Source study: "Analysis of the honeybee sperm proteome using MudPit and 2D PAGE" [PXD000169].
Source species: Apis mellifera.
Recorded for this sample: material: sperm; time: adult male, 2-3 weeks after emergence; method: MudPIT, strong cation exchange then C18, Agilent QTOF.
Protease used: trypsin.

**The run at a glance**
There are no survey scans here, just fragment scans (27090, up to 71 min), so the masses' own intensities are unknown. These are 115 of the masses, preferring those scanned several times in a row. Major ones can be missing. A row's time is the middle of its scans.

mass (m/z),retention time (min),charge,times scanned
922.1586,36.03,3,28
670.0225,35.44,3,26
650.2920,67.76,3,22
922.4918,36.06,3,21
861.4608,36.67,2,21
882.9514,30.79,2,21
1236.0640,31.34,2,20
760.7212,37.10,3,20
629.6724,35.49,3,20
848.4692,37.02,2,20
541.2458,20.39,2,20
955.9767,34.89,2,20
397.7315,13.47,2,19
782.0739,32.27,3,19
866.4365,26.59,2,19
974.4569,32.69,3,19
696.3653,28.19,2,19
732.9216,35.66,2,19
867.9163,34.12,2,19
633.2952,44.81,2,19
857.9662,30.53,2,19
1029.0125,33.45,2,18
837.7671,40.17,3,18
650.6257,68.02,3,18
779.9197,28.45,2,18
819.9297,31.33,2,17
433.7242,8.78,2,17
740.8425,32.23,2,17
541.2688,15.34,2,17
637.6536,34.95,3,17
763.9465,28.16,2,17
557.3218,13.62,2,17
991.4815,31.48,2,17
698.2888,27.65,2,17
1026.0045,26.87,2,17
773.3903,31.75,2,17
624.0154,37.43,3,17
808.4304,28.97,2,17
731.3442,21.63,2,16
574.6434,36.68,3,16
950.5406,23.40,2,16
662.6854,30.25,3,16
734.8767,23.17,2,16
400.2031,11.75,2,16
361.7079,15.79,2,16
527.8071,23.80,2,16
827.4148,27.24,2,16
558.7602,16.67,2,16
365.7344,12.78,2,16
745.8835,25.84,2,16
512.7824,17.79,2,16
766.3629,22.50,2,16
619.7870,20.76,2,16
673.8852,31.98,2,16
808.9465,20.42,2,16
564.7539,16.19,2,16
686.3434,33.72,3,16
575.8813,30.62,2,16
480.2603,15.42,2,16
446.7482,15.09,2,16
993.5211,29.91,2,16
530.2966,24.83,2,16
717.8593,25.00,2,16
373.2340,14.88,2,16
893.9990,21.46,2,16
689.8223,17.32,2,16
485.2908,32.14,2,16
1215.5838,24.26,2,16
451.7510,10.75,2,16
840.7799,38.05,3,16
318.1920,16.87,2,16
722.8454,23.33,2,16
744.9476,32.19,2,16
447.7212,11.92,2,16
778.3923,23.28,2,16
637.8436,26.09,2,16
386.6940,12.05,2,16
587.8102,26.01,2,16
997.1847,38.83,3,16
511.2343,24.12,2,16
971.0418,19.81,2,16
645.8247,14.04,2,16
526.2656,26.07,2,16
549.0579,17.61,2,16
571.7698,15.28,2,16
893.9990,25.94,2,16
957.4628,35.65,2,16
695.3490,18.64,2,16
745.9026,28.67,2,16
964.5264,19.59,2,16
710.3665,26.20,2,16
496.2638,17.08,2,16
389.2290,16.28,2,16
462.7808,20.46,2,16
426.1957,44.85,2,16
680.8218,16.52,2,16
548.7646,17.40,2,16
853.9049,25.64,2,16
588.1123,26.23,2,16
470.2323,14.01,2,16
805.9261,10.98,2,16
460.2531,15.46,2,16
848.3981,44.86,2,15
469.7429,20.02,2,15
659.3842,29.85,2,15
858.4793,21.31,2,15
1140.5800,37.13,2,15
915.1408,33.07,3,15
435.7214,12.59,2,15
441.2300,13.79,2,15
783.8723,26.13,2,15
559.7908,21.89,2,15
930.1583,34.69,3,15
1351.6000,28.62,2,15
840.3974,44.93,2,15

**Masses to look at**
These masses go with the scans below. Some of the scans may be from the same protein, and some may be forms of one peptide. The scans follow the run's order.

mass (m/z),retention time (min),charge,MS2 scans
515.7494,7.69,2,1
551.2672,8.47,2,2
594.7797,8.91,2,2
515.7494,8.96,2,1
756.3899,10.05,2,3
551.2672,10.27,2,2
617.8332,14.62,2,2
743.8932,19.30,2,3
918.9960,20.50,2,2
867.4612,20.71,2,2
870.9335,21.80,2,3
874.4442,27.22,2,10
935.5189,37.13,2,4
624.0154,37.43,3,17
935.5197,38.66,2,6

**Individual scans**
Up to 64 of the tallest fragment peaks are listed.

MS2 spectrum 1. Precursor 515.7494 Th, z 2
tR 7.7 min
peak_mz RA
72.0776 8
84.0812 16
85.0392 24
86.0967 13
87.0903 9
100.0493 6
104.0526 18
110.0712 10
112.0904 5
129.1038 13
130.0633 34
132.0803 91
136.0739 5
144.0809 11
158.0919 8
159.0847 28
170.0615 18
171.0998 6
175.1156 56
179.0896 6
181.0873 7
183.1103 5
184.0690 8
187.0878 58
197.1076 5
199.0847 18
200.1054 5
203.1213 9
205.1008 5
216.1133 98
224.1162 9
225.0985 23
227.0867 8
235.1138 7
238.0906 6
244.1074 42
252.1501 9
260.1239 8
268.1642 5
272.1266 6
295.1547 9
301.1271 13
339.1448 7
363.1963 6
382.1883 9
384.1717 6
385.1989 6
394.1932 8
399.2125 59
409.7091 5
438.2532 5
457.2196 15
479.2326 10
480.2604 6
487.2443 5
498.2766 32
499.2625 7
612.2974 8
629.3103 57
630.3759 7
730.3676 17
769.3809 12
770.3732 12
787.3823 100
Interpreted peaks: y1 at 175.1156, y3 at 399.2125, y4 at 498.2766, y5 at 629.3103, y6 at 730.3676, y7 at 787.3823, y7^2 at 394.1932, y8^2 at 487.2443, b2 at 244.1074, b3 at 301.1271, y1-NH3 at 158.0919, y2-NH3 at 295.1547, y3-NH3 at 382.1883, y4-H2O at 480.2604, y5-NH3 at 612.2974, y7-H2O at 769.3809, y7-NH3 at 770.3732, y7-H2O^2 at 385.1989, b4-H2O at 384.1717, a2 at 216.1133, int. SH at 225.0985, immonium V at 72.0776, immonium M at 104.0526, immonium H at 110.0712
Proposed peptide: GWGTMVSHR
Match confidence: 0.99
Source protein: Enolase (LOC552678, A0A7M7SRI2)

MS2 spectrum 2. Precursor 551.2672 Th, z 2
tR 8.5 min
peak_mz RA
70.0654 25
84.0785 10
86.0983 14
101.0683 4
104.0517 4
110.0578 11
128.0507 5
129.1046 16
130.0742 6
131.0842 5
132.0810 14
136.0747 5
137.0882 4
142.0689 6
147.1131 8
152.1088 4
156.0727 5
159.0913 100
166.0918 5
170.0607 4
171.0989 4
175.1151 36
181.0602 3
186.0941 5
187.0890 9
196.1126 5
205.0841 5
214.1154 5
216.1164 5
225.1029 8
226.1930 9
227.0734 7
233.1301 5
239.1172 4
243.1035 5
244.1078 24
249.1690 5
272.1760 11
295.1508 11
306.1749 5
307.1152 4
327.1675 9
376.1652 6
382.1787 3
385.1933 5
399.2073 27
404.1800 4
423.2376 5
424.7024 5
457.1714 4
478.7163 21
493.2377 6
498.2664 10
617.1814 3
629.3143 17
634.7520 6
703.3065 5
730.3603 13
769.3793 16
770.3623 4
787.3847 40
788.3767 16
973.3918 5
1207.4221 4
Against scan 1, the neutral mass is about 71.04 Da heavier. Shared peaks include scan 1's y1, y3, y4, y5, y6 and y7.
Interpreted peaks: y1 at 175.1151, y3 at 399.2073, y4 at 498.2664, y5 at 629.3143, y6 at 730.3603, y7 at 787.3847, b7 at 703.3065, y2-NH3 at 295.1508, y3-NH3 at 382.1787, y7-H2O at 769.3793, y7-NH3 at 770.3623, y7-H2O^2 at 385.1933, y8-NH3^2 at 478.7163, a2 at 101.0683, int. GW at 244.1078, immonium M at 104.0517, immonium W at 159.0913, y7 isotope at 788.3767
Proposed peptide: AGWGTMVSHR
Match confidence: 0.99
Source protein: Enolase (LOC552678, A0A7M7SRI2)

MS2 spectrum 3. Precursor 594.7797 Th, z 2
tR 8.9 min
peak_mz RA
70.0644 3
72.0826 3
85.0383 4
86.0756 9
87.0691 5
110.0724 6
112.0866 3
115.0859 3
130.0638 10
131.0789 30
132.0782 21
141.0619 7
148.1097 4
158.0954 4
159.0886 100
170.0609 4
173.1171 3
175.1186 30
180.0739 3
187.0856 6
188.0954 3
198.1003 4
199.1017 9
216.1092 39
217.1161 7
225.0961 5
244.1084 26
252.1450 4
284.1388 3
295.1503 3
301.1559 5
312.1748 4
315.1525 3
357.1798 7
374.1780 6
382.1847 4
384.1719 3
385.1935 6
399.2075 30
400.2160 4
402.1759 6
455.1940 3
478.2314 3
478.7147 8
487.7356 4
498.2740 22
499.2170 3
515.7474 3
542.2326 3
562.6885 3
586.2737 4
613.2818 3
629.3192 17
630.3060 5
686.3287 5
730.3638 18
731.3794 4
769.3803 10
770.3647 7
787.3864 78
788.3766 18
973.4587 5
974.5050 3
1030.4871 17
Relative to scan 2, the neutral mass is about 87.03 Da heavier. Shared peaks include scan 2's y1, y3, y4, y5, y6 and y7.
Interpreted peaks: y1 at 175.1186, y2 at 312.1748, y3 at 399.2075, y4 at 498.2740, y5 at 629.3192, y6 at 730.3638, y7 at 787.3864, y8 at 973.4587, y9 at 1030.4871, y9^2 at 515.7474, b4 at 402.1759, y1-NH3 at 158.0954, y2-NH3 at 295.1503, y3-NH3 at 382.1847, y7-H2O at 769.3803, y7-NH3 at 770.3647, y7-H2O^2 at 385.1935, y8-H2O^2 at 478.2314, y8-NH3^2 at 478.7147, b2-H2O at 141.0619, b4-H2O at 384.1719, b6-H2O at 542.2326, a2 at 131.0789, a4 at 374.1780, p-NH3^2 at 586.2737, int. GW-CO at 216.1092, int. SH at 225.0961, int. GW at 244.1084, immonium V at 72.0826, immonium H at 110.0724, immonium R-NH3 at 112.0866, int. GW-CO isotope at 217.1161, y3 isotope at 400.2160, y6 isotope at 731.3794, y7 isotope at 788.3766
Proposed peptide: SAGWGTMVSHR
Match confidence: 0.99
Source protein: Enolase (LOC552678, A0A7M7SRI2)

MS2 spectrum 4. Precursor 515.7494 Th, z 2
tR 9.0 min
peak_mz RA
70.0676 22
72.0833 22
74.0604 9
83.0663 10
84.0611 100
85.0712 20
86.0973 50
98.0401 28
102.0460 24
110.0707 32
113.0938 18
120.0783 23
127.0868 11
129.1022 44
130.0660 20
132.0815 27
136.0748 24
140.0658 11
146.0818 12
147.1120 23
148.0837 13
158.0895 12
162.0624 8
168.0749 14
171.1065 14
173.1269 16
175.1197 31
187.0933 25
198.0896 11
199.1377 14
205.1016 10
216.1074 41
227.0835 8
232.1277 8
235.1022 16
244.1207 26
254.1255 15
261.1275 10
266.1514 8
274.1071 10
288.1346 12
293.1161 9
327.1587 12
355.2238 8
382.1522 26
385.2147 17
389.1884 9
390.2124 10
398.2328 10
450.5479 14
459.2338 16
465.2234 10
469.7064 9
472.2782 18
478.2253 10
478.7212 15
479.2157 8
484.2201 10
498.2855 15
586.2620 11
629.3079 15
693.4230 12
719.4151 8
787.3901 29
Same precursor as scan 1. The peaks in common include scan 1's y1, y4, y5 and y7.
Interpreted peaks: y1 at 175.1197, y4 at 498.2855, y5 at 629.3079, y7 at 787.3901, y1-NH3 at 158.0895, y8-H2O^2 at 478.2253, y8-NH3^2 at 478.7212, a2 at 216.1074, immonium V at 72.0833, immonium T at 74.0604, immonium H at 110.0707, y8-NH3^2 isotope at 479.2157
Proposed peptide: GWGTMVSHR
Match confidence: 0.85
Not ruled out: another sequence or form (prob. 0.15)
Source protein: Enolase (LOC552678, A0A7M7SRI2)

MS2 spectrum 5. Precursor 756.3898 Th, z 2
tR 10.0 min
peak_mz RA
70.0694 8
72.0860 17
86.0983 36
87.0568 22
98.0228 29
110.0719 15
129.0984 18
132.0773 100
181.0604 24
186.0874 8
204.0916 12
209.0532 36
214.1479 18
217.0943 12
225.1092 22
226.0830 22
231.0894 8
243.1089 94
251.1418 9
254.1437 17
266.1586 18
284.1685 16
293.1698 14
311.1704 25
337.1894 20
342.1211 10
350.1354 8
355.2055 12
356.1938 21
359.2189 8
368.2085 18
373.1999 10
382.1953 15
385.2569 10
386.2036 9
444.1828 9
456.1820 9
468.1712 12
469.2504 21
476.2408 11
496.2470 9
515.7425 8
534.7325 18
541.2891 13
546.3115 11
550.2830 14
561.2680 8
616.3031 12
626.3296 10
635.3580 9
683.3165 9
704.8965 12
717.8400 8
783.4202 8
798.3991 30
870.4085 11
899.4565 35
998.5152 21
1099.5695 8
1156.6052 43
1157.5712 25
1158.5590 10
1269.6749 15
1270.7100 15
Interpreted peaks: y2 at 284.1685, y3 at 355.2055, y4 at 469.2504, y7 at 798.3991, y8 at 899.4565, y9 at 998.5152, y10 at 1099.5695, y10^2 at 550.2830, y11 at 1156.6052, y12 at 1269.6749, y12^2 at 635.3580, b2 at 243.1089, b3 at 356.1938, b11 at 1157.5712, b13^2 at 683.3165, y1-H2O at 129.0984, y2-H2O at 266.1586, y10-H2O^2 at 541.2891, y12-H2O^2 at 626.3296, b2-NH3 at 226.0830, b5-H2O at 496.2470, a1 at 87.0568, int. NA at 186.0874, int. SINA at 386.2036, immonium L/I at 86.0983, immonium H at 110.0719, b11 isotope at 1158.5590
Proposed peptide: NQIGTVTESINAHK
Match confidence: 0.99
Source protein: Enolase (LOC552678, A0A7M7SRI2)

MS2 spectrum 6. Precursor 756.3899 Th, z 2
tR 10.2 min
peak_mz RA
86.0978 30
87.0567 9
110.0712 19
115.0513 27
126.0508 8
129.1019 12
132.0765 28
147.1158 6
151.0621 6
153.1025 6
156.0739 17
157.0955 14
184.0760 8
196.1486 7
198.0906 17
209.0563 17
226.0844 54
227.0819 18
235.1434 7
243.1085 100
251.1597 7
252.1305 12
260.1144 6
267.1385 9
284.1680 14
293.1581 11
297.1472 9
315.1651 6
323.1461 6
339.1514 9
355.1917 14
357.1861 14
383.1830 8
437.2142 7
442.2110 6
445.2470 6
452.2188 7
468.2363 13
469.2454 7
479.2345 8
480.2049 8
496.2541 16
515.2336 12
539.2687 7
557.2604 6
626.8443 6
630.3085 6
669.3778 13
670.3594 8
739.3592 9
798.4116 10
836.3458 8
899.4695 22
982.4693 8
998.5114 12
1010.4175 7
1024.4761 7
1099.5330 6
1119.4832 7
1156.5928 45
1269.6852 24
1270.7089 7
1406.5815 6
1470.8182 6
Same precursor as scan 5 and at about the same time. Shared peaks include that scan's b2, y2, y4, y7, y8, y9, y11 and y12.
Interpreted peaks: y1 at 147.1158, y2 at 284.1680, y4 at 469.2454, y6 at 669.3778, y7 at 798.4116, y8 at 899.4695, y9 at 998.5114, y10 at 1099.5330, y11 at 1156.5928, y12 at 1269.6852, b2 at 243.1085, y1-H2O at 129.1019, y2-NH3 at 267.1385, y4-NH3 at 452.2188, y12-NH3^2 at 626.8443, b2-NH3 at 226.0844, b5-H2O at 496.2541, a1 at 87.0567, int. SIN at 315.1651, int. NAH at 323.1461, immonium L/I at 86.0978, immonium H at 110.0712, y12 isotope at 1270.7089
Proposed peptide: NQIGTVTESINAHK
Match confidence: 0.99
Source protein: Enolase (LOC552678, A0A7M7SRI2)

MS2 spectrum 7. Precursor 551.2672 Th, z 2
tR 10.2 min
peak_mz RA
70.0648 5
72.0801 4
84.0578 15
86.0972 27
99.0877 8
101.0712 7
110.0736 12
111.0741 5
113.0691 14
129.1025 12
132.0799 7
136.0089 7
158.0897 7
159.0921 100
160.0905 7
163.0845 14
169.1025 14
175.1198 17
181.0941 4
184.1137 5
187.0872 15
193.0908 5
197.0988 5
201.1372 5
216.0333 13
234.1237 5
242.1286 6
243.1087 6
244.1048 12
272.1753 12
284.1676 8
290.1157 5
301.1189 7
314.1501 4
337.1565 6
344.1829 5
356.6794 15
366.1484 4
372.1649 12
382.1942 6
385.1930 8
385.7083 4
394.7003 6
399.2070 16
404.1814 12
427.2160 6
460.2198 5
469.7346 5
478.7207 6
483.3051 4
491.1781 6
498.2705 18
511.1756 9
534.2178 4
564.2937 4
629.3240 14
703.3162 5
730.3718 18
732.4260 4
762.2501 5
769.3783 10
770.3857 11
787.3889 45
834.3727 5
Same precursor as scan 2, but 2 min later. The peaks in common include scan 2's b7, y1, y3, y4, y5, y6 and y7.
Interpreted peaks: y1 at 175.1198, y3 at 399.2070, y4 at 498.2705, y5 at 629.3240, y6 at 730.3718, y7 at 787.3889, b4 at 372.1649, b7 at 703.3162, y1-NH3 at 158.0897, y3-NH3 at 382.1942, y6-H2O^2 at 356.6794, y7-H2O at 769.3783, y7-NH3 at 770.3857, y7-H2O^2 at 385.1930, y8-NH3^2 at 478.7207, a2 at 101.0712, int. GW at 244.1048, int. GTM at 290.1157, immonium V at 72.0801, immonium H at 110.0736, immonium W at 159.0921
Proposed peptide: AGWGTMVSHR
Match confidence: 0.99
Source protein: Enolase (LOC552678, A0A7M7SRI2)

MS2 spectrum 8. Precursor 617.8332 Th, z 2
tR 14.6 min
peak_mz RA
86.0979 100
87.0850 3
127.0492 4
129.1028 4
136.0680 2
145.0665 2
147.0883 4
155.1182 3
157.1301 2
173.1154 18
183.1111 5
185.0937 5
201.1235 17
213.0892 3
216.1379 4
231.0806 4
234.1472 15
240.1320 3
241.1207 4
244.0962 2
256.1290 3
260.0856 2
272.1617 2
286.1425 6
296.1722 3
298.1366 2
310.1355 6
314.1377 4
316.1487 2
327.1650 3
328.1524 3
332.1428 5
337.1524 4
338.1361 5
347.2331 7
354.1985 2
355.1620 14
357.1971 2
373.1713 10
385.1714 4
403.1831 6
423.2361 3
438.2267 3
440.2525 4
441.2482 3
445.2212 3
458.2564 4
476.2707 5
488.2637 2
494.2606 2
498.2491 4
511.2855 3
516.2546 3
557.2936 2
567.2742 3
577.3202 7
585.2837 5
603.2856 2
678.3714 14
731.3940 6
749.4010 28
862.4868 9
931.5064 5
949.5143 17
Interpreted peaks: y2 at 234.1472, y3 at 347.2331, y4 at 476.2707, y5 at 577.3202, y6 at 678.3714, y7 at 749.4010, y8 at 862.4868, y9 at 949.5143, b3 at 286.1425, b4 at 373.1713, b6 at 557.2936, y1-H2O at 129.1028, y2-H2O at 216.1379, y4-H2O at 458.2564, y7-H2O at 731.3940, y8-NH3^2 at 423.2361, y9-H2O at 931.5064, b4-H2O at 355.1620, a2 at 145.0665, int. IS-H2O at 183.1111, int. IS at 201.1235, int. SLA at 272.1617, int. DIS-H2O at 298.1366, int. TTE-H2O at 314.1377, int. DIS at 316.1487, int. TTE at 332.1428, int. ATTE at 403.1831, immonium L/I at 86.0979
Proposed peptide: GDISLATTEISK
Match confidence: 0.99
Source protein: Glutamine-rich protein 2 (LOC102654344, A0A7M7L5T3)

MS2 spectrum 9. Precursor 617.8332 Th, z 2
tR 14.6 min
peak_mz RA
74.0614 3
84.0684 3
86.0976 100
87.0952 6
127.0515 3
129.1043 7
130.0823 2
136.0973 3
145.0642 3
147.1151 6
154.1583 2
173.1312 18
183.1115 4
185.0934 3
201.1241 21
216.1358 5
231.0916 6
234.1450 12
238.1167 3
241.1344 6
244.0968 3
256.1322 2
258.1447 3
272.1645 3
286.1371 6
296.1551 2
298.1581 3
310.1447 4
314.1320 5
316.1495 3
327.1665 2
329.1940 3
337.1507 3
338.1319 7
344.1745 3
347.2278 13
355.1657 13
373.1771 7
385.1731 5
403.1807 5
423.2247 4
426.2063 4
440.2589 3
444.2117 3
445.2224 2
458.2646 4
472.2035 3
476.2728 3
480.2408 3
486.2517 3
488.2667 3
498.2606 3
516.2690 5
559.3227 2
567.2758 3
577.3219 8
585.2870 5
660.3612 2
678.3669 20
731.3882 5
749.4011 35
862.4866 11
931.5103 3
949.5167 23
Same precursor as scan 8 and at about the same time. Shared peaks include that scan's y2, y3, y4, y5, y6, y7, y8 and y9.
Interpreted peaks: y1 at 147.1151, y2 at 234.1450, y3 at 347.2278, y4 at 476.2728, y5 at 577.3219, y6 at 678.3669, y7 at 749.4011, y8 at 862.4866, y9 at 949.5167, b3 at 286.1371, b4 at 373.1771, b5 at 486.2517, y1-H2O at 129.1043, y1-NH3 at 130.0823, y2-H2O at 216.1358, y4-H2O at 458.2646, y6-H2O at 660.3612, y7-H2O at 731.3882, y8-NH3^2 at 423.2247, y9-H2O at 931.5103, b4-H2O at 355.1657, a2 at 145.0642, a3 at 258.1447, int. IS-CO at 173.1312, int. IS-H2O at 183.1115, int. IS at 201.1241, int. SLA at 272.1645, int. DIS at 316.1495, int. ATTE at 403.1807, int. TTEI at 445.2224, immonium T at 74.0614, immonium L/I at 86.0976
Proposed peptide: GDISLATTEISK
Match confidence: 0.99
Source protein: Glutamine-rich protein 2 (LOC102654344, A0A7M7L5T3)

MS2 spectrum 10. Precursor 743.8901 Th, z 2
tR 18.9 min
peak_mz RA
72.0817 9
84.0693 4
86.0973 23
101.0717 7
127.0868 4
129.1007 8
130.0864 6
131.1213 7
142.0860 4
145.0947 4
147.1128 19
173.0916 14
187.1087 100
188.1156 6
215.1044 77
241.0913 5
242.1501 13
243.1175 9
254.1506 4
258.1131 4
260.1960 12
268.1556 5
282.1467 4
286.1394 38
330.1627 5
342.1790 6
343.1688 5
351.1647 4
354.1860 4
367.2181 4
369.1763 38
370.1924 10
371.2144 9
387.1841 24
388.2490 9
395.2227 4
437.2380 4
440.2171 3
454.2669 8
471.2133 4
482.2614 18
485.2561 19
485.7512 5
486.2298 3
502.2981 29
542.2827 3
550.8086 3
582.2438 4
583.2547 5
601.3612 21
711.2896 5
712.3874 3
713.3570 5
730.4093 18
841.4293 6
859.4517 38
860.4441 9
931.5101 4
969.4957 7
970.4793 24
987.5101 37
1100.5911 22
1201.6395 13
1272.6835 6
Interpreted peaks: y1 at 147.1128, y2 at 260.1960, y3 at 388.2490, y4 at 502.2981, y5 at 601.3612, y6 at 730.4093, y7 at 859.4517, y8 at 987.5101, y9 at 1100.5911, y9^2 at 550.8086, y10 at 1201.6395, y11 at 1272.6835, b2 at 215.1044, b3 at 286.1394, b4 at 387.1841, y1-H2O at 129.1007, y1-NH3 at 130.0864, y6-H2O at 712.3874, y7-H2O at 841.4293, y8-H2O at 969.4957, y8-NH3 at 970.4793, y8-NH3^2 at 485.7512, y9-NH3^2 at 542.2827, b4-H2O at 369.1763, b5-H2O at 482.2614, a2 at 187.1087, int. AT-CO at 145.0947, int. AT at 173.0916, int. LQ at 242.1501, int. QE at 258.1131, int. VNQ at 342.1790, int. EVNQ at 471.2133, immonium V at 72.0817, immonium L/I at 86.0973, immonium Q at 101.0717, a2 isotope at 188.1156, y7 isotope at 860.4441
Proposed peptide: DVATLQEEVNQIK
Match confidence: 0.99
Source protein: Glutamine-rich protein 2 (LOC102654344, A0A7M7L5T3)

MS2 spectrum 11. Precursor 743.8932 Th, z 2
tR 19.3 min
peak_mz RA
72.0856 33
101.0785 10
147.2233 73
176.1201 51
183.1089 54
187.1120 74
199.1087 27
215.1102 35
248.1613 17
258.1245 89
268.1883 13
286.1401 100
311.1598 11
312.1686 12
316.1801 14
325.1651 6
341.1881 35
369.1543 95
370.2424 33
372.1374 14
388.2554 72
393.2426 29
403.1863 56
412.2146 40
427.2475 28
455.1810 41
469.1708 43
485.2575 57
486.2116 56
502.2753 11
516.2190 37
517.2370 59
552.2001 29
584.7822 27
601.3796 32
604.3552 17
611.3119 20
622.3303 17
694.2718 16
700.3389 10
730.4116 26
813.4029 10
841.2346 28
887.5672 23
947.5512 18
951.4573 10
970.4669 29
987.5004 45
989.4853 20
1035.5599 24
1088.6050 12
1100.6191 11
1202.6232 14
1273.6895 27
Same precursor as scan 10 and at about the same time. Recurring here: that scan's b2, b3, y3, y6 and y8.
Interpreted peaks: y3 at 388.2554, y5 at 601.3796, y6 at 730.4116, y8 at 987.5004, y9 at 1100.6191, b2 at 215.1102, b3 at 286.1401, y3-H2O at 370.2424, y4-NH3 at 485.2575, y8-NH3 at 970.4669, b6-NH3 at 611.3119, a2 at 187.1120
Proposed peptide: DVATLQEEVNQIK
Match confidence: 0.99
Source protein: Glutamine-rich protein 2 (LOC102654344, A0A7M7L5T3)

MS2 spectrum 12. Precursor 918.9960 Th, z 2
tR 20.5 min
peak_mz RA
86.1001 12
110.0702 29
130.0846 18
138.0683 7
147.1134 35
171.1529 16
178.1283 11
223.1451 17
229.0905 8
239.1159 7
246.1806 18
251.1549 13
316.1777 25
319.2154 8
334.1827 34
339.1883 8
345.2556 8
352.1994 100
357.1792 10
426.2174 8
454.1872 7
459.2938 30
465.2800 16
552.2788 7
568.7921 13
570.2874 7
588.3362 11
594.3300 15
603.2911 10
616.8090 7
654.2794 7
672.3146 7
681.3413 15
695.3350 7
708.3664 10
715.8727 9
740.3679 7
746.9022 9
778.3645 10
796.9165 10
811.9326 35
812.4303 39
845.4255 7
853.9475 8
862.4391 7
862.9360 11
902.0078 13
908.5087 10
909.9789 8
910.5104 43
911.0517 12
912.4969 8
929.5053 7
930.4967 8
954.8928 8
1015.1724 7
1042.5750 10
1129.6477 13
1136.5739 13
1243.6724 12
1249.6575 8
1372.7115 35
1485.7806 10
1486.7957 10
Interpreted peaks: y1 at 147.1134, y2 at 246.1806, y3 at 345.2556, y4 at 459.2938, y5 at 588.3362, y8 at 929.5053, y9 at 1042.5750, y10 at 1129.6477, y11 at 1243.6724, y12 at 1372.7115, y13 at 1485.7806, y14^2 at 811.9326, y15^2 at 862.4391, b3 at 352.1994, b4 at 465.2800, b5 at 594.3300, b6 at 708.3664, b8 at 908.5087, b10 at 1136.5739, b10^2 at 568.7921, b11 at 1249.6575, y1-NH3 at 130.0846, y8-NH3 at 912.4969, y15-NH3^2 at 853.9475, b3-H2O at 334.1827, b7-NH3 at 778.3645, b11-NH3^2 at 616.8090, b12-NH3^2 at 681.3413, p-H2O^2 at 909.9789, int. NN at 229.0905, int. TH at 239.1159, int. HL at 251.1549, int. LEN at 357.1792, immonium H at 110.0702, y14^2 isotope at 812.4303, y15^2 isotope at 862.9360, y8 isotope at 930.4967, y13 isotope at 1486.7957
Proposed peptide: ITHLENSLNNLENVVK
Match confidence: 0.99
Source protein: Glutamine-rich protein 2 (LOC102654344, A0A7M7L5T3)

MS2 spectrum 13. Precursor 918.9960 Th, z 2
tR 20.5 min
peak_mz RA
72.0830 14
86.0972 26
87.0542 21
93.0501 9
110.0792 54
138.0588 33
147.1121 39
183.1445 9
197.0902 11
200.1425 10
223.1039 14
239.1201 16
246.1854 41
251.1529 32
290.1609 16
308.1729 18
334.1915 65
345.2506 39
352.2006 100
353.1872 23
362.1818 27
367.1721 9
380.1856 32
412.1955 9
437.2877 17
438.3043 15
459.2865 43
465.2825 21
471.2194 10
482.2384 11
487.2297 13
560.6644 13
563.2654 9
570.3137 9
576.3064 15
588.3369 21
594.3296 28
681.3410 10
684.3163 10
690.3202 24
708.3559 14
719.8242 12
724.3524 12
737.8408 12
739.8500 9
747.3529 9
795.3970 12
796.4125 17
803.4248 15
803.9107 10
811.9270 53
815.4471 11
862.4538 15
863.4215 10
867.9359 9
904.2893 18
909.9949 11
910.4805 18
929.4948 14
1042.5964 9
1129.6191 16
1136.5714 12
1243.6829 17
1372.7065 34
The same precursor as scan 12 and at about the same time. Shared peaks include scan 12's y4, y5, y8, y9, y11, y12, y14^2 and y15^2.
Interpreted peaks: y1 at 147.1121, y2 at 246.1854, y3 at 345.2506, y4 at 459.2865, y5 at 588.3369, y7 at 815.4471, y8 at 929.4948, y9 at 1042.5964, y10 at 1129.6191, y11 at 1243.6829, y12 at 1372.7065, y14^2 at 811.9270, y15^2 at 862.4538, b3 at 352.2006, b4 at 465.2825, b5 at 594.3296, b6 at 708.3559, b7 at 795.3970, b10 at 1136.5714, b14^2 at 796.4125, y5-H2O at 570.3137, y14-NH3^2 at 803.4248, b3-H2O at 334.1915, b5-H2O at 576.3064, b12-NH3^2 at 681.3410, a4 at 437.2877, p-H2O^2 at 909.9949, p-NH3^2 at 910.4805, int. HL at 251.1529, int. NNLE at 471.2194, immonium V at 72.0830, immonium L/I at 86.0972, immonium N at 87.0542
Proposed peptide: ITHLENSLNNLENVVK
Match confidence: 0.99
Source protein: Glutamine-rich protein 2 (LOC102654344, A0A7M7L5T3)

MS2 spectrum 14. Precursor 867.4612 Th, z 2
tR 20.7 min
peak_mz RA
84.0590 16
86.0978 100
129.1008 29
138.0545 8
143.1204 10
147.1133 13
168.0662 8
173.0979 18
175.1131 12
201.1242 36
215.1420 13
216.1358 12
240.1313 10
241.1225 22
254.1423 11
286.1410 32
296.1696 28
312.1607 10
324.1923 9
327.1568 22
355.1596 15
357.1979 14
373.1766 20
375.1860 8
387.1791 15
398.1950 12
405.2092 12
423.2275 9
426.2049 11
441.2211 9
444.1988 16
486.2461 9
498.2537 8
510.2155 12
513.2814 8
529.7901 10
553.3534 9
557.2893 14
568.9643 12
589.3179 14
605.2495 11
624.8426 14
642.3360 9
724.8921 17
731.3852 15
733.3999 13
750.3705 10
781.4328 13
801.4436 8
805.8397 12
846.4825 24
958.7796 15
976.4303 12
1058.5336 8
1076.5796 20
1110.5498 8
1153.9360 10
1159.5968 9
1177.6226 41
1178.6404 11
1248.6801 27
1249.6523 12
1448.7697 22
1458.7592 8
Relative to scan 8, this peptide measures about 499.26 Da heavier. The peaks in common include that scan's b3, b4 and b6. Moved by the same mass: scan 8's y2 to 733.3999 (y6 here), y3 to 846.4825 (y7 here), y5 to 1076.5796 (y9 here), y6 to 1177.6226 (y10 here), y7 to 1248.6801 (y11 here).
Interpreted peaks: y1 at 147.1133, y3 at 405.2092, y6 at 733.3999, y7 at 846.4825, y9 at 1076.5796, y10 at 1177.6226, y10^2 at 589.3179, y11 at 1248.6801, y11^2 at 624.8426, y13 at 1448.7697, y13^2 at 724.8921, y14^2 at 781.4328, b3 at 286.1410, b4 at 373.1766, b5 at 486.2461, b6 at 557.2893, b14 at 1458.7592, y1-H2O at 129.1008, y3-H2O at 387.1791, y9-H2O at 1058.5336, y9-H2O^2 at 529.7901, y10-H2O at 1159.5968, b4-H2O at 355.1596, int. IS at 201.1242, int. SK at 216.1358, immonium L/I at 86.0978, y10 isotope at 1178.6404
Proposed peptide: GDISLATTEISKLEEK
Match confidence: 0.99
Source protein: Glutamine-rich protein 2 (LOC102654344, A0A7M7L5T3)

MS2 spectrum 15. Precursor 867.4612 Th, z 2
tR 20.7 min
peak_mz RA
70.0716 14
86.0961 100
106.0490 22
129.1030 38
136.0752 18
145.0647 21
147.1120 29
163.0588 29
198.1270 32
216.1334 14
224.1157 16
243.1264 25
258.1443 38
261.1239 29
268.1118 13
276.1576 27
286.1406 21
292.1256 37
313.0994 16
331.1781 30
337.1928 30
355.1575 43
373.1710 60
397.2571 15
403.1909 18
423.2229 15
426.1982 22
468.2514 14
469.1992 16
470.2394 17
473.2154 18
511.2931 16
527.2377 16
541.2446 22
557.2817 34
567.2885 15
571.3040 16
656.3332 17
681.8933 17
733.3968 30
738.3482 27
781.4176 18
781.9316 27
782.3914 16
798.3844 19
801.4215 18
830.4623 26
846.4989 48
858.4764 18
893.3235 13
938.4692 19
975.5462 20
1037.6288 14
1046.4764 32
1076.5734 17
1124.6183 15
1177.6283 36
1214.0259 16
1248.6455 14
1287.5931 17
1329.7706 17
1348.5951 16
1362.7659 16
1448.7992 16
The same precursor as scan 14 and at about the same time. Shared peaks include scan 14's b6, y1, y6, y7, y9, y10, y13 and y14^2.
Interpreted peaks: y1 at 147.1120, y2 at 276.1576, y6 at 733.3968, y7 at 846.4989, y8 at 975.5462, y9 at 1076.5734, y10 at 1177.6283, y11 at 1248.6455, y13 at 1448.7992, y14^2 at 781.4176, b3 at 286.1406, b4 at 373.1710, b6 at 557.2817, b13 at 1329.7706, y1-H2O at 129.1030, y15-NH3^2 at 830.4623, b4-H2O at 355.1575, b5-H2O at 468.2514, a2 at 145.0647, a3 at 258.1443, p-H2O^2 at 858.4764, int. SK-H2O at 198.1270, int. SK at 216.1334, immonium L/I at 86.0961, y14^2 isotope at 781.9316
Proposed peptide: GDISLATTEISKLEEK
Match confidence: 0.99
Source protein: Glutamine-rich protein 2 (LOC102654344, A0A7M7L5T3)

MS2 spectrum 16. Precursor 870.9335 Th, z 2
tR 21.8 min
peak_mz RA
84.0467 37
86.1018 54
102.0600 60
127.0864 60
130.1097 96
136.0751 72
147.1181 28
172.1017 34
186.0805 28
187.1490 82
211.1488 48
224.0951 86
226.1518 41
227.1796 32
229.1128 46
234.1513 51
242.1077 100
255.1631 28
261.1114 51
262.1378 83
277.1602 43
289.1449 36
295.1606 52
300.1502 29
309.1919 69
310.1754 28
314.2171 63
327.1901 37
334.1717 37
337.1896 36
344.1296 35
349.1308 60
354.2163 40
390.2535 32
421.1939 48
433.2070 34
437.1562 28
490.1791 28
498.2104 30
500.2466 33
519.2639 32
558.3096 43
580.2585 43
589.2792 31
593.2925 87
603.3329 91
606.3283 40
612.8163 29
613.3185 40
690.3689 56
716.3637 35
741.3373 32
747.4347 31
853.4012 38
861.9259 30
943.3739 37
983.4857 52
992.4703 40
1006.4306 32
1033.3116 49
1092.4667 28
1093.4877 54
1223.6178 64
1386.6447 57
Interpreted peaks: y1 at 147.1181, y2 at 262.1378, y5 at 603.3329, y6 at 690.3689, y7 at 853.4012, y10 at 1223.6178, y11 at 1386.6447, b3 at 242.1077, y9-NH3 at 1093.4877, b3-H2O at 224.0951, b4-H2O at 337.1896, b5-H2O at 500.2466, b6-H2O at 613.3185, a2 at 127.0864, p-H2O^2 at 861.9259, immonium E-H2O at 84.0467, immonium Y at 136.0751
Proposed peptide: GPSLYLQEYSIIDDK
Match confidence: 0.99
Source protein: Glutamine-rich protein 2 (LOC102654344, A0A7M7L5T3)

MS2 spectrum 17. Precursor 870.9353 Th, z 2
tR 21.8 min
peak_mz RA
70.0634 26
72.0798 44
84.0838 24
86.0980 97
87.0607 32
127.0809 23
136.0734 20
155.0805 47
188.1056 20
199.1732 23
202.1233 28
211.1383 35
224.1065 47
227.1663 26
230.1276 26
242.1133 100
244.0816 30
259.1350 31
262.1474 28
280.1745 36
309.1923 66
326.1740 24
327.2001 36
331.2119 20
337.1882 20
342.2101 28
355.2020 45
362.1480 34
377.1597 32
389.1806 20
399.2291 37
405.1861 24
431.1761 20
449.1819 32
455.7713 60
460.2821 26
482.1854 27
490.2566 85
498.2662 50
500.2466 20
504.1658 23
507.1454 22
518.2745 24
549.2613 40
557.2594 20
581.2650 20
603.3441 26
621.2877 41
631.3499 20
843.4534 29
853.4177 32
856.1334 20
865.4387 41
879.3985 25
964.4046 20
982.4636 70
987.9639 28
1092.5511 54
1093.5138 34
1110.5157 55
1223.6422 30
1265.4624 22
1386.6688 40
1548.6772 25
Same precursor as scan 16 and at about the same time. The peaks in common include scan 16's b3, y5, y7, y10 and y11.
Interpreted peaks: y2 at 262.1474, y3 at 377.1597, y4 at 490.2566, y5 at 603.3441, y7 at 853.4177, y8 at 982.4636, y9 at 1110.5157, y10 at 1223.6422, y11 at 1386.6688, b2 at 155.0805, b3 at 242.1133, b4 at 355.2020, b5 at 518.2745, b6 at 631.3499, y9-H2O at 1092.5511, y9-NH3 at 1093.5138, b3-H2O at 224.1065, b4-H2O at 337.1882, b5-H2O at 500.2466, a4 at 327.2001, immonium P at 70.0634, immonium K-NH3 at 84.0838, immonium L/I at 86.0980, immonium Y at 136.0734
Proposed peptide: GPSLYLQEYSIIDDK
Match confidence: 0.99
Source protein: Glutamine-rich protein 2 (LOC102654344, A0A7M7L5T3)

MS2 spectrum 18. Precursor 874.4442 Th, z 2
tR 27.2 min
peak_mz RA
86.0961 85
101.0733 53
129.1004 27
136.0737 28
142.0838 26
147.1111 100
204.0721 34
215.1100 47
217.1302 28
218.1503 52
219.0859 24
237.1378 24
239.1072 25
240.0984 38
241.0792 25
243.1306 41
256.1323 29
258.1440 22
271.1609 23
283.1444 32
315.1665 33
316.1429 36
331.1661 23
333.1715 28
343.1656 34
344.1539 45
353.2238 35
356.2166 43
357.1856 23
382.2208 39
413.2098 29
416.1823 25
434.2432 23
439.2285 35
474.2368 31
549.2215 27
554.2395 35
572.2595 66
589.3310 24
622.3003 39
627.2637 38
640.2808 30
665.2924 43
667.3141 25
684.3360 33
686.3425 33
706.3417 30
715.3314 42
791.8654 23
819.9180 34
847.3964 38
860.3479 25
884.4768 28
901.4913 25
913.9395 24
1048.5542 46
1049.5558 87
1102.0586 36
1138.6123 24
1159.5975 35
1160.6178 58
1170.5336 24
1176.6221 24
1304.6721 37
Interpreted peaks: y1 at 147.1111, y2 at 218.1503, y5 at 589.3310, y8 at 901.4913, y9 at 1048.5542, y10 at 1176.6221, y11 at 1304.6721, b3 at 316.1429, b5 at 572.2595, b7 at 847.3964, b10 at 1159.5975, y1-H2O at 129.1004, y8-NH3 at 884.4768, b5-H2O at 554.2395, immonium L/I at 86.0961
Proposed peptide: SDLQQQFQALEELAK
Match confidence: 0.99
Source protein: Glutamine-rich protein 2 (LOC102654344, A0A7M7L5T3)

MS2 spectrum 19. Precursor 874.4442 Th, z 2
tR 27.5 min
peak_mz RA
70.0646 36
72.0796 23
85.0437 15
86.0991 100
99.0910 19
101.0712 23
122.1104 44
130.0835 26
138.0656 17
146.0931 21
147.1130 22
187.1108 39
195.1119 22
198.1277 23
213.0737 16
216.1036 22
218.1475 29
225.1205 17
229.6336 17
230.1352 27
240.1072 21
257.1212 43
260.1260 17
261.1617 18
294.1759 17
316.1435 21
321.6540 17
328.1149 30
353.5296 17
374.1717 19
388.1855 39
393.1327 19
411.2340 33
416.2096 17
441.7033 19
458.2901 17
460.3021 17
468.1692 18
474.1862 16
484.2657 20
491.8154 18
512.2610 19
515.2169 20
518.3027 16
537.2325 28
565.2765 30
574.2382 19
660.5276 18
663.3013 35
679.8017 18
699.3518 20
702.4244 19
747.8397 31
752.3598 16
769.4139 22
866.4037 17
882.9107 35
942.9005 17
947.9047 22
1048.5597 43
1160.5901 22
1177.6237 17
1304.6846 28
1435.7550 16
The same precursor as scan 18 and at about the same time. The peaks in common include that scan's b3, y1, y2, y9 and y11.
Interpreted peaks: y1 at 147.1130, y2 at 218.1475, y6 at 702.4244, y9 at 1048.5597, y11 at 1304.6846, b3 at 316.1435, y1-NH3 at 130.0835, immonium L/I at 86.0991, immonium Q at 101.0712
Proposed peptide: SDLQQQFQALEELAK
Match confidence: 0.75
Not ruled out: another sequence or form (prob. 0.25)
Source protein: Glutamine-rich protein 2 (LOC102654344, A0A7M7L5T3), if the peptide is right

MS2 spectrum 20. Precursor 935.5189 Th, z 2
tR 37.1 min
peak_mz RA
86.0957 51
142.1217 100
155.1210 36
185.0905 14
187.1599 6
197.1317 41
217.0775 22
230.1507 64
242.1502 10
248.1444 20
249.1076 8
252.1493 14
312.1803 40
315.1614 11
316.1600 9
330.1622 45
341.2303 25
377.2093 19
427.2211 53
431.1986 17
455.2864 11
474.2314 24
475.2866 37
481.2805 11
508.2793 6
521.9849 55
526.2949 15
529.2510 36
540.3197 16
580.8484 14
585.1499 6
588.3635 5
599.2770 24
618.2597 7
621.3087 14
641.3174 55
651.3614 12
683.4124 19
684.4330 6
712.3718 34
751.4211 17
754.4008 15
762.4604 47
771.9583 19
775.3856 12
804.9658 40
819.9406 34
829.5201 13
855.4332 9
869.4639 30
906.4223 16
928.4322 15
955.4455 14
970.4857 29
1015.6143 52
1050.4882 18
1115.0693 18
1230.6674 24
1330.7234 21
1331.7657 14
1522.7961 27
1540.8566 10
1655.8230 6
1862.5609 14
Interpreted peaks: y4 at 475.2866, y5 at 588.3635, y7 at 829.5201, y8 at 1015.6143, y8^2 at 508.2793, y11 at 1330.7234, y13 at 1540.8566, b3 at 330.1622, b4 at 427.2211, b5 at 540.3197, b8 at 855.4332, y2-H2O at 230.1507, y6-NH3 at 684.4330, y13-H2O at 1522.7961, y14-NH3^2 at 819.9406, b2-H2O at 197.1317, int. PLTDVW at 712.3718, immonium L/I at 86.0957
Proposed peptide: ITDPLTDVWQIINITK
Match confidence: 0.90
Source protein: Glutamine-rich protein 2 (LOC102654344, A0A7M7L5T3)

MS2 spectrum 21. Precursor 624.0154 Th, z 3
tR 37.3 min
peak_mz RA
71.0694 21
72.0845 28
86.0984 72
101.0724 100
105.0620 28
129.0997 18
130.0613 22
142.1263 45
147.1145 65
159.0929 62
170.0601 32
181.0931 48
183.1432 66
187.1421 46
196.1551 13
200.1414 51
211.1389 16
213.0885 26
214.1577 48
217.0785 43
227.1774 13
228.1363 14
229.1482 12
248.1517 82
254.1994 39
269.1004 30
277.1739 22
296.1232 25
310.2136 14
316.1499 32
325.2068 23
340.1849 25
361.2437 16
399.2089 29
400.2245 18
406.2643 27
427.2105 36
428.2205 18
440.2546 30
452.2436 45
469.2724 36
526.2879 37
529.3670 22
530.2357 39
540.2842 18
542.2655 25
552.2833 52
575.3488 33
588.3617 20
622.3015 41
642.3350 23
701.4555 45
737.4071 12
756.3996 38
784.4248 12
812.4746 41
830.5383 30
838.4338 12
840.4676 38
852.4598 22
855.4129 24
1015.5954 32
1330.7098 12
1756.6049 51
The same neutral mass as scan 20, in a different charge state and at about the same time. Shared peaks include that scan's b4, y5, y8 and y11.
Interpreted peaks: y1 at 147.1145, y2 at 248.1517, y3 at 361.2437, y5 at 588.3617, y6 at 701.4555, y8 at 1015.5954, y11 at 1330.7098, b4 at 427.2105, b5 at 540.2842, b7 at 756.3996, b8 at 855.4129, y1-H2O at 129.0997, y4-H2O^2 at 229.1482, y7-NH3 at 812.4746, y7-H2O^2 at 406.2643, a2 at 187.1421, int. TDV at 316.1499, int. WQI at 428.2205, int. QIIN at 469.2724, immonium L/I at 86.0984, immonium Q at 101.0724, immonium W at 159.0929
Proposed peptide: ITDPLTDVWQIINITK
Match confidence: 0.99
Source protein: Glutamine-rich protein 2 (LOC102654344, A0A7M7L5T3)

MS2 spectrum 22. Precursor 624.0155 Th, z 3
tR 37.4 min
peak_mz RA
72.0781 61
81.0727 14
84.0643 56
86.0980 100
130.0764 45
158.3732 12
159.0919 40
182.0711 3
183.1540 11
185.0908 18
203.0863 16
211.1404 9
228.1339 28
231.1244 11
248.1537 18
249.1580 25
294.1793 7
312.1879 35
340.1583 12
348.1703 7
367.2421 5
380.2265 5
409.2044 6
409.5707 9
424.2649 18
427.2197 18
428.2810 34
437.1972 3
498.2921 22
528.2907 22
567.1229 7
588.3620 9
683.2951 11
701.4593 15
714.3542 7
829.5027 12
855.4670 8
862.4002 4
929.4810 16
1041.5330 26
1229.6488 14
The same precursor as scan 21 and at about the same time. Shared peaks include that scan's b4, y2, y5 and y6.
Interpreted peaks: y2 at 248.1537, y5 at 588.3620, y6 at 701.4593, y7 at 829.5027, y10 at 1229.6488, b4 at 427.2197, b8 at 855.4670, b9 at 1041.5330, y2-NH3 at 231.1244, b4-H2O at 409.2044, int. PL at 211.1404, int. IN at 228.1339, int. PLT-H2O at 294.1793, int. PLT at 312.1879, immonium V at 72.0781, immonium L/I at 86.0980, immonium W at 159.0919
Proposed peptide: ITDPLTDVWQIINITK
Match confidence: 0.90
Source protein: Glutamine-rich protein 2 (LOC102654344, A0A7M7L5T3)

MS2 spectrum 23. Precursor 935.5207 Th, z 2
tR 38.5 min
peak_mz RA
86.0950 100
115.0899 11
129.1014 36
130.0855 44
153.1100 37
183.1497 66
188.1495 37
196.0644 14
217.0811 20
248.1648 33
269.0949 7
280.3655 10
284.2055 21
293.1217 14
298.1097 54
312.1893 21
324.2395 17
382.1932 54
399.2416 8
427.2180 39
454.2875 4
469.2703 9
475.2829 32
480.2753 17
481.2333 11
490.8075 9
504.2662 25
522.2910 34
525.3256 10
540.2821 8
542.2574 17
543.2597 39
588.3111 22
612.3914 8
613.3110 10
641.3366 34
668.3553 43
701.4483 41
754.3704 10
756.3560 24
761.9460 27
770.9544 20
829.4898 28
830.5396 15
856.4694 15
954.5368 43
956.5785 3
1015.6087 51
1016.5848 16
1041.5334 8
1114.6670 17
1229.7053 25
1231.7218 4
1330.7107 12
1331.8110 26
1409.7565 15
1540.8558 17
The same neutral mass as scan 22, at another charge. The peaks in common include that scan's b4, b9, y6 and y7.
Interpreted peaks: y2 at 248.1648, y4 at 475.2829, y6 at 701.4483, y7 at 829.4898, y8 at 1015.6087, y9 at 1114.6670, y10 at 1229.7053, y11 at 1330.7107, y13 at 1540.8558, y13^2 at 770.9544, b4 at 427.2180, b5 at 540.2821, b6 at 641.3366, b7 at 756.3560, b9 at 1041.5334, y1-H2O at 129.1014, y1-NH3 at 130.0855, y13-H2O^2 at 761.9460, b5-H2O at 522.2910, int. TD at 217.0811, int. PLT at 312.1893, int. QIIN at 469.2703, immonium L/I at 86.0950
Proposed peptide: ITDPLTDVWQIINITK
Match confidence: 0.99
Source protein: Glutamine-rich protein 2 (LOC102654344, A0A7M7L5T3)

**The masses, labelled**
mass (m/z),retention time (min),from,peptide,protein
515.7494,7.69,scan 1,GWGTMVSHR,Enolase (A0A7M7SRI2)
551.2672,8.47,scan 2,AGWGTMVSHR,Enolase (A0A7M7SRI2)
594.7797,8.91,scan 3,SAGWGTMVSHR,Enolase (A0A7M7SRI2)
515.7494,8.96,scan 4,GWGTMVSHR,Enolase (A0A7M7SRI2)
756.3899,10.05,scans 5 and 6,NQIGTVTESINAHK,Enolase (A0A7M7SRI2)
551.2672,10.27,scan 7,AGWGTMVSHR,Enolase (A0A7M7SRI2)
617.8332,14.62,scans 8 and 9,GDISLATTEISK,Glutamine-rich protein 2 (A0A7M7L5T3)
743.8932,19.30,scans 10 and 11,DVATLQEEVNQIK,Glutamine-rich protein 2 (A0A7M7L5T3)
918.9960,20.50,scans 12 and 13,ITHLENSLNNLENVVK,Glutamine-rich protein 2 (A0A7M7L5T3)
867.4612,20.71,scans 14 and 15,GDISLATTEISKLEEK,Glutamine-rich protein 2 (A0A7M7L5T3)
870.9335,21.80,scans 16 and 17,GPSLYLQEYSIIDDK,Glutamine-rich protein 2 (A0A7M7L5T3)
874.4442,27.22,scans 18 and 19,SDLQQQFQALEELAK,Glutamine-rich protein 2 (A0A7M7L5T3)
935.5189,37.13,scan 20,ITDPLTDVWQIINITK,Glutamine-rich protein 2 (A0A7M7L5T3)
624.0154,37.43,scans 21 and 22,ITDPLTDVWQIINITK,Glutamine-rich protein 2 (A0A7M7L5T3)
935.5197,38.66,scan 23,ITDPLTDVWQIINITK,Glutamine-rich protein 2 (A0A7M7L5T3)

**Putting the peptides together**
- Scans 1, 2, 3, 4, 5, 6 and 7: 4 peptides of Enolase (LOC552678, A0A7M7SRI2). These scans cover residues 347-360 and 364-374 of its 435 residues.
- Scans 8, 9, 10, 11, 12, 13, 14, 15, 16, 17, 18, 20, 21, 22 and 23: 7 peptides of Glutamine-rich protein 2 (LOC102654344, A0A7M7L5T3). These scans cover residues 72-86, 174-188, 200-215, 237-268 and 321-333 of its 839 residues. Scan 19 may belong here too.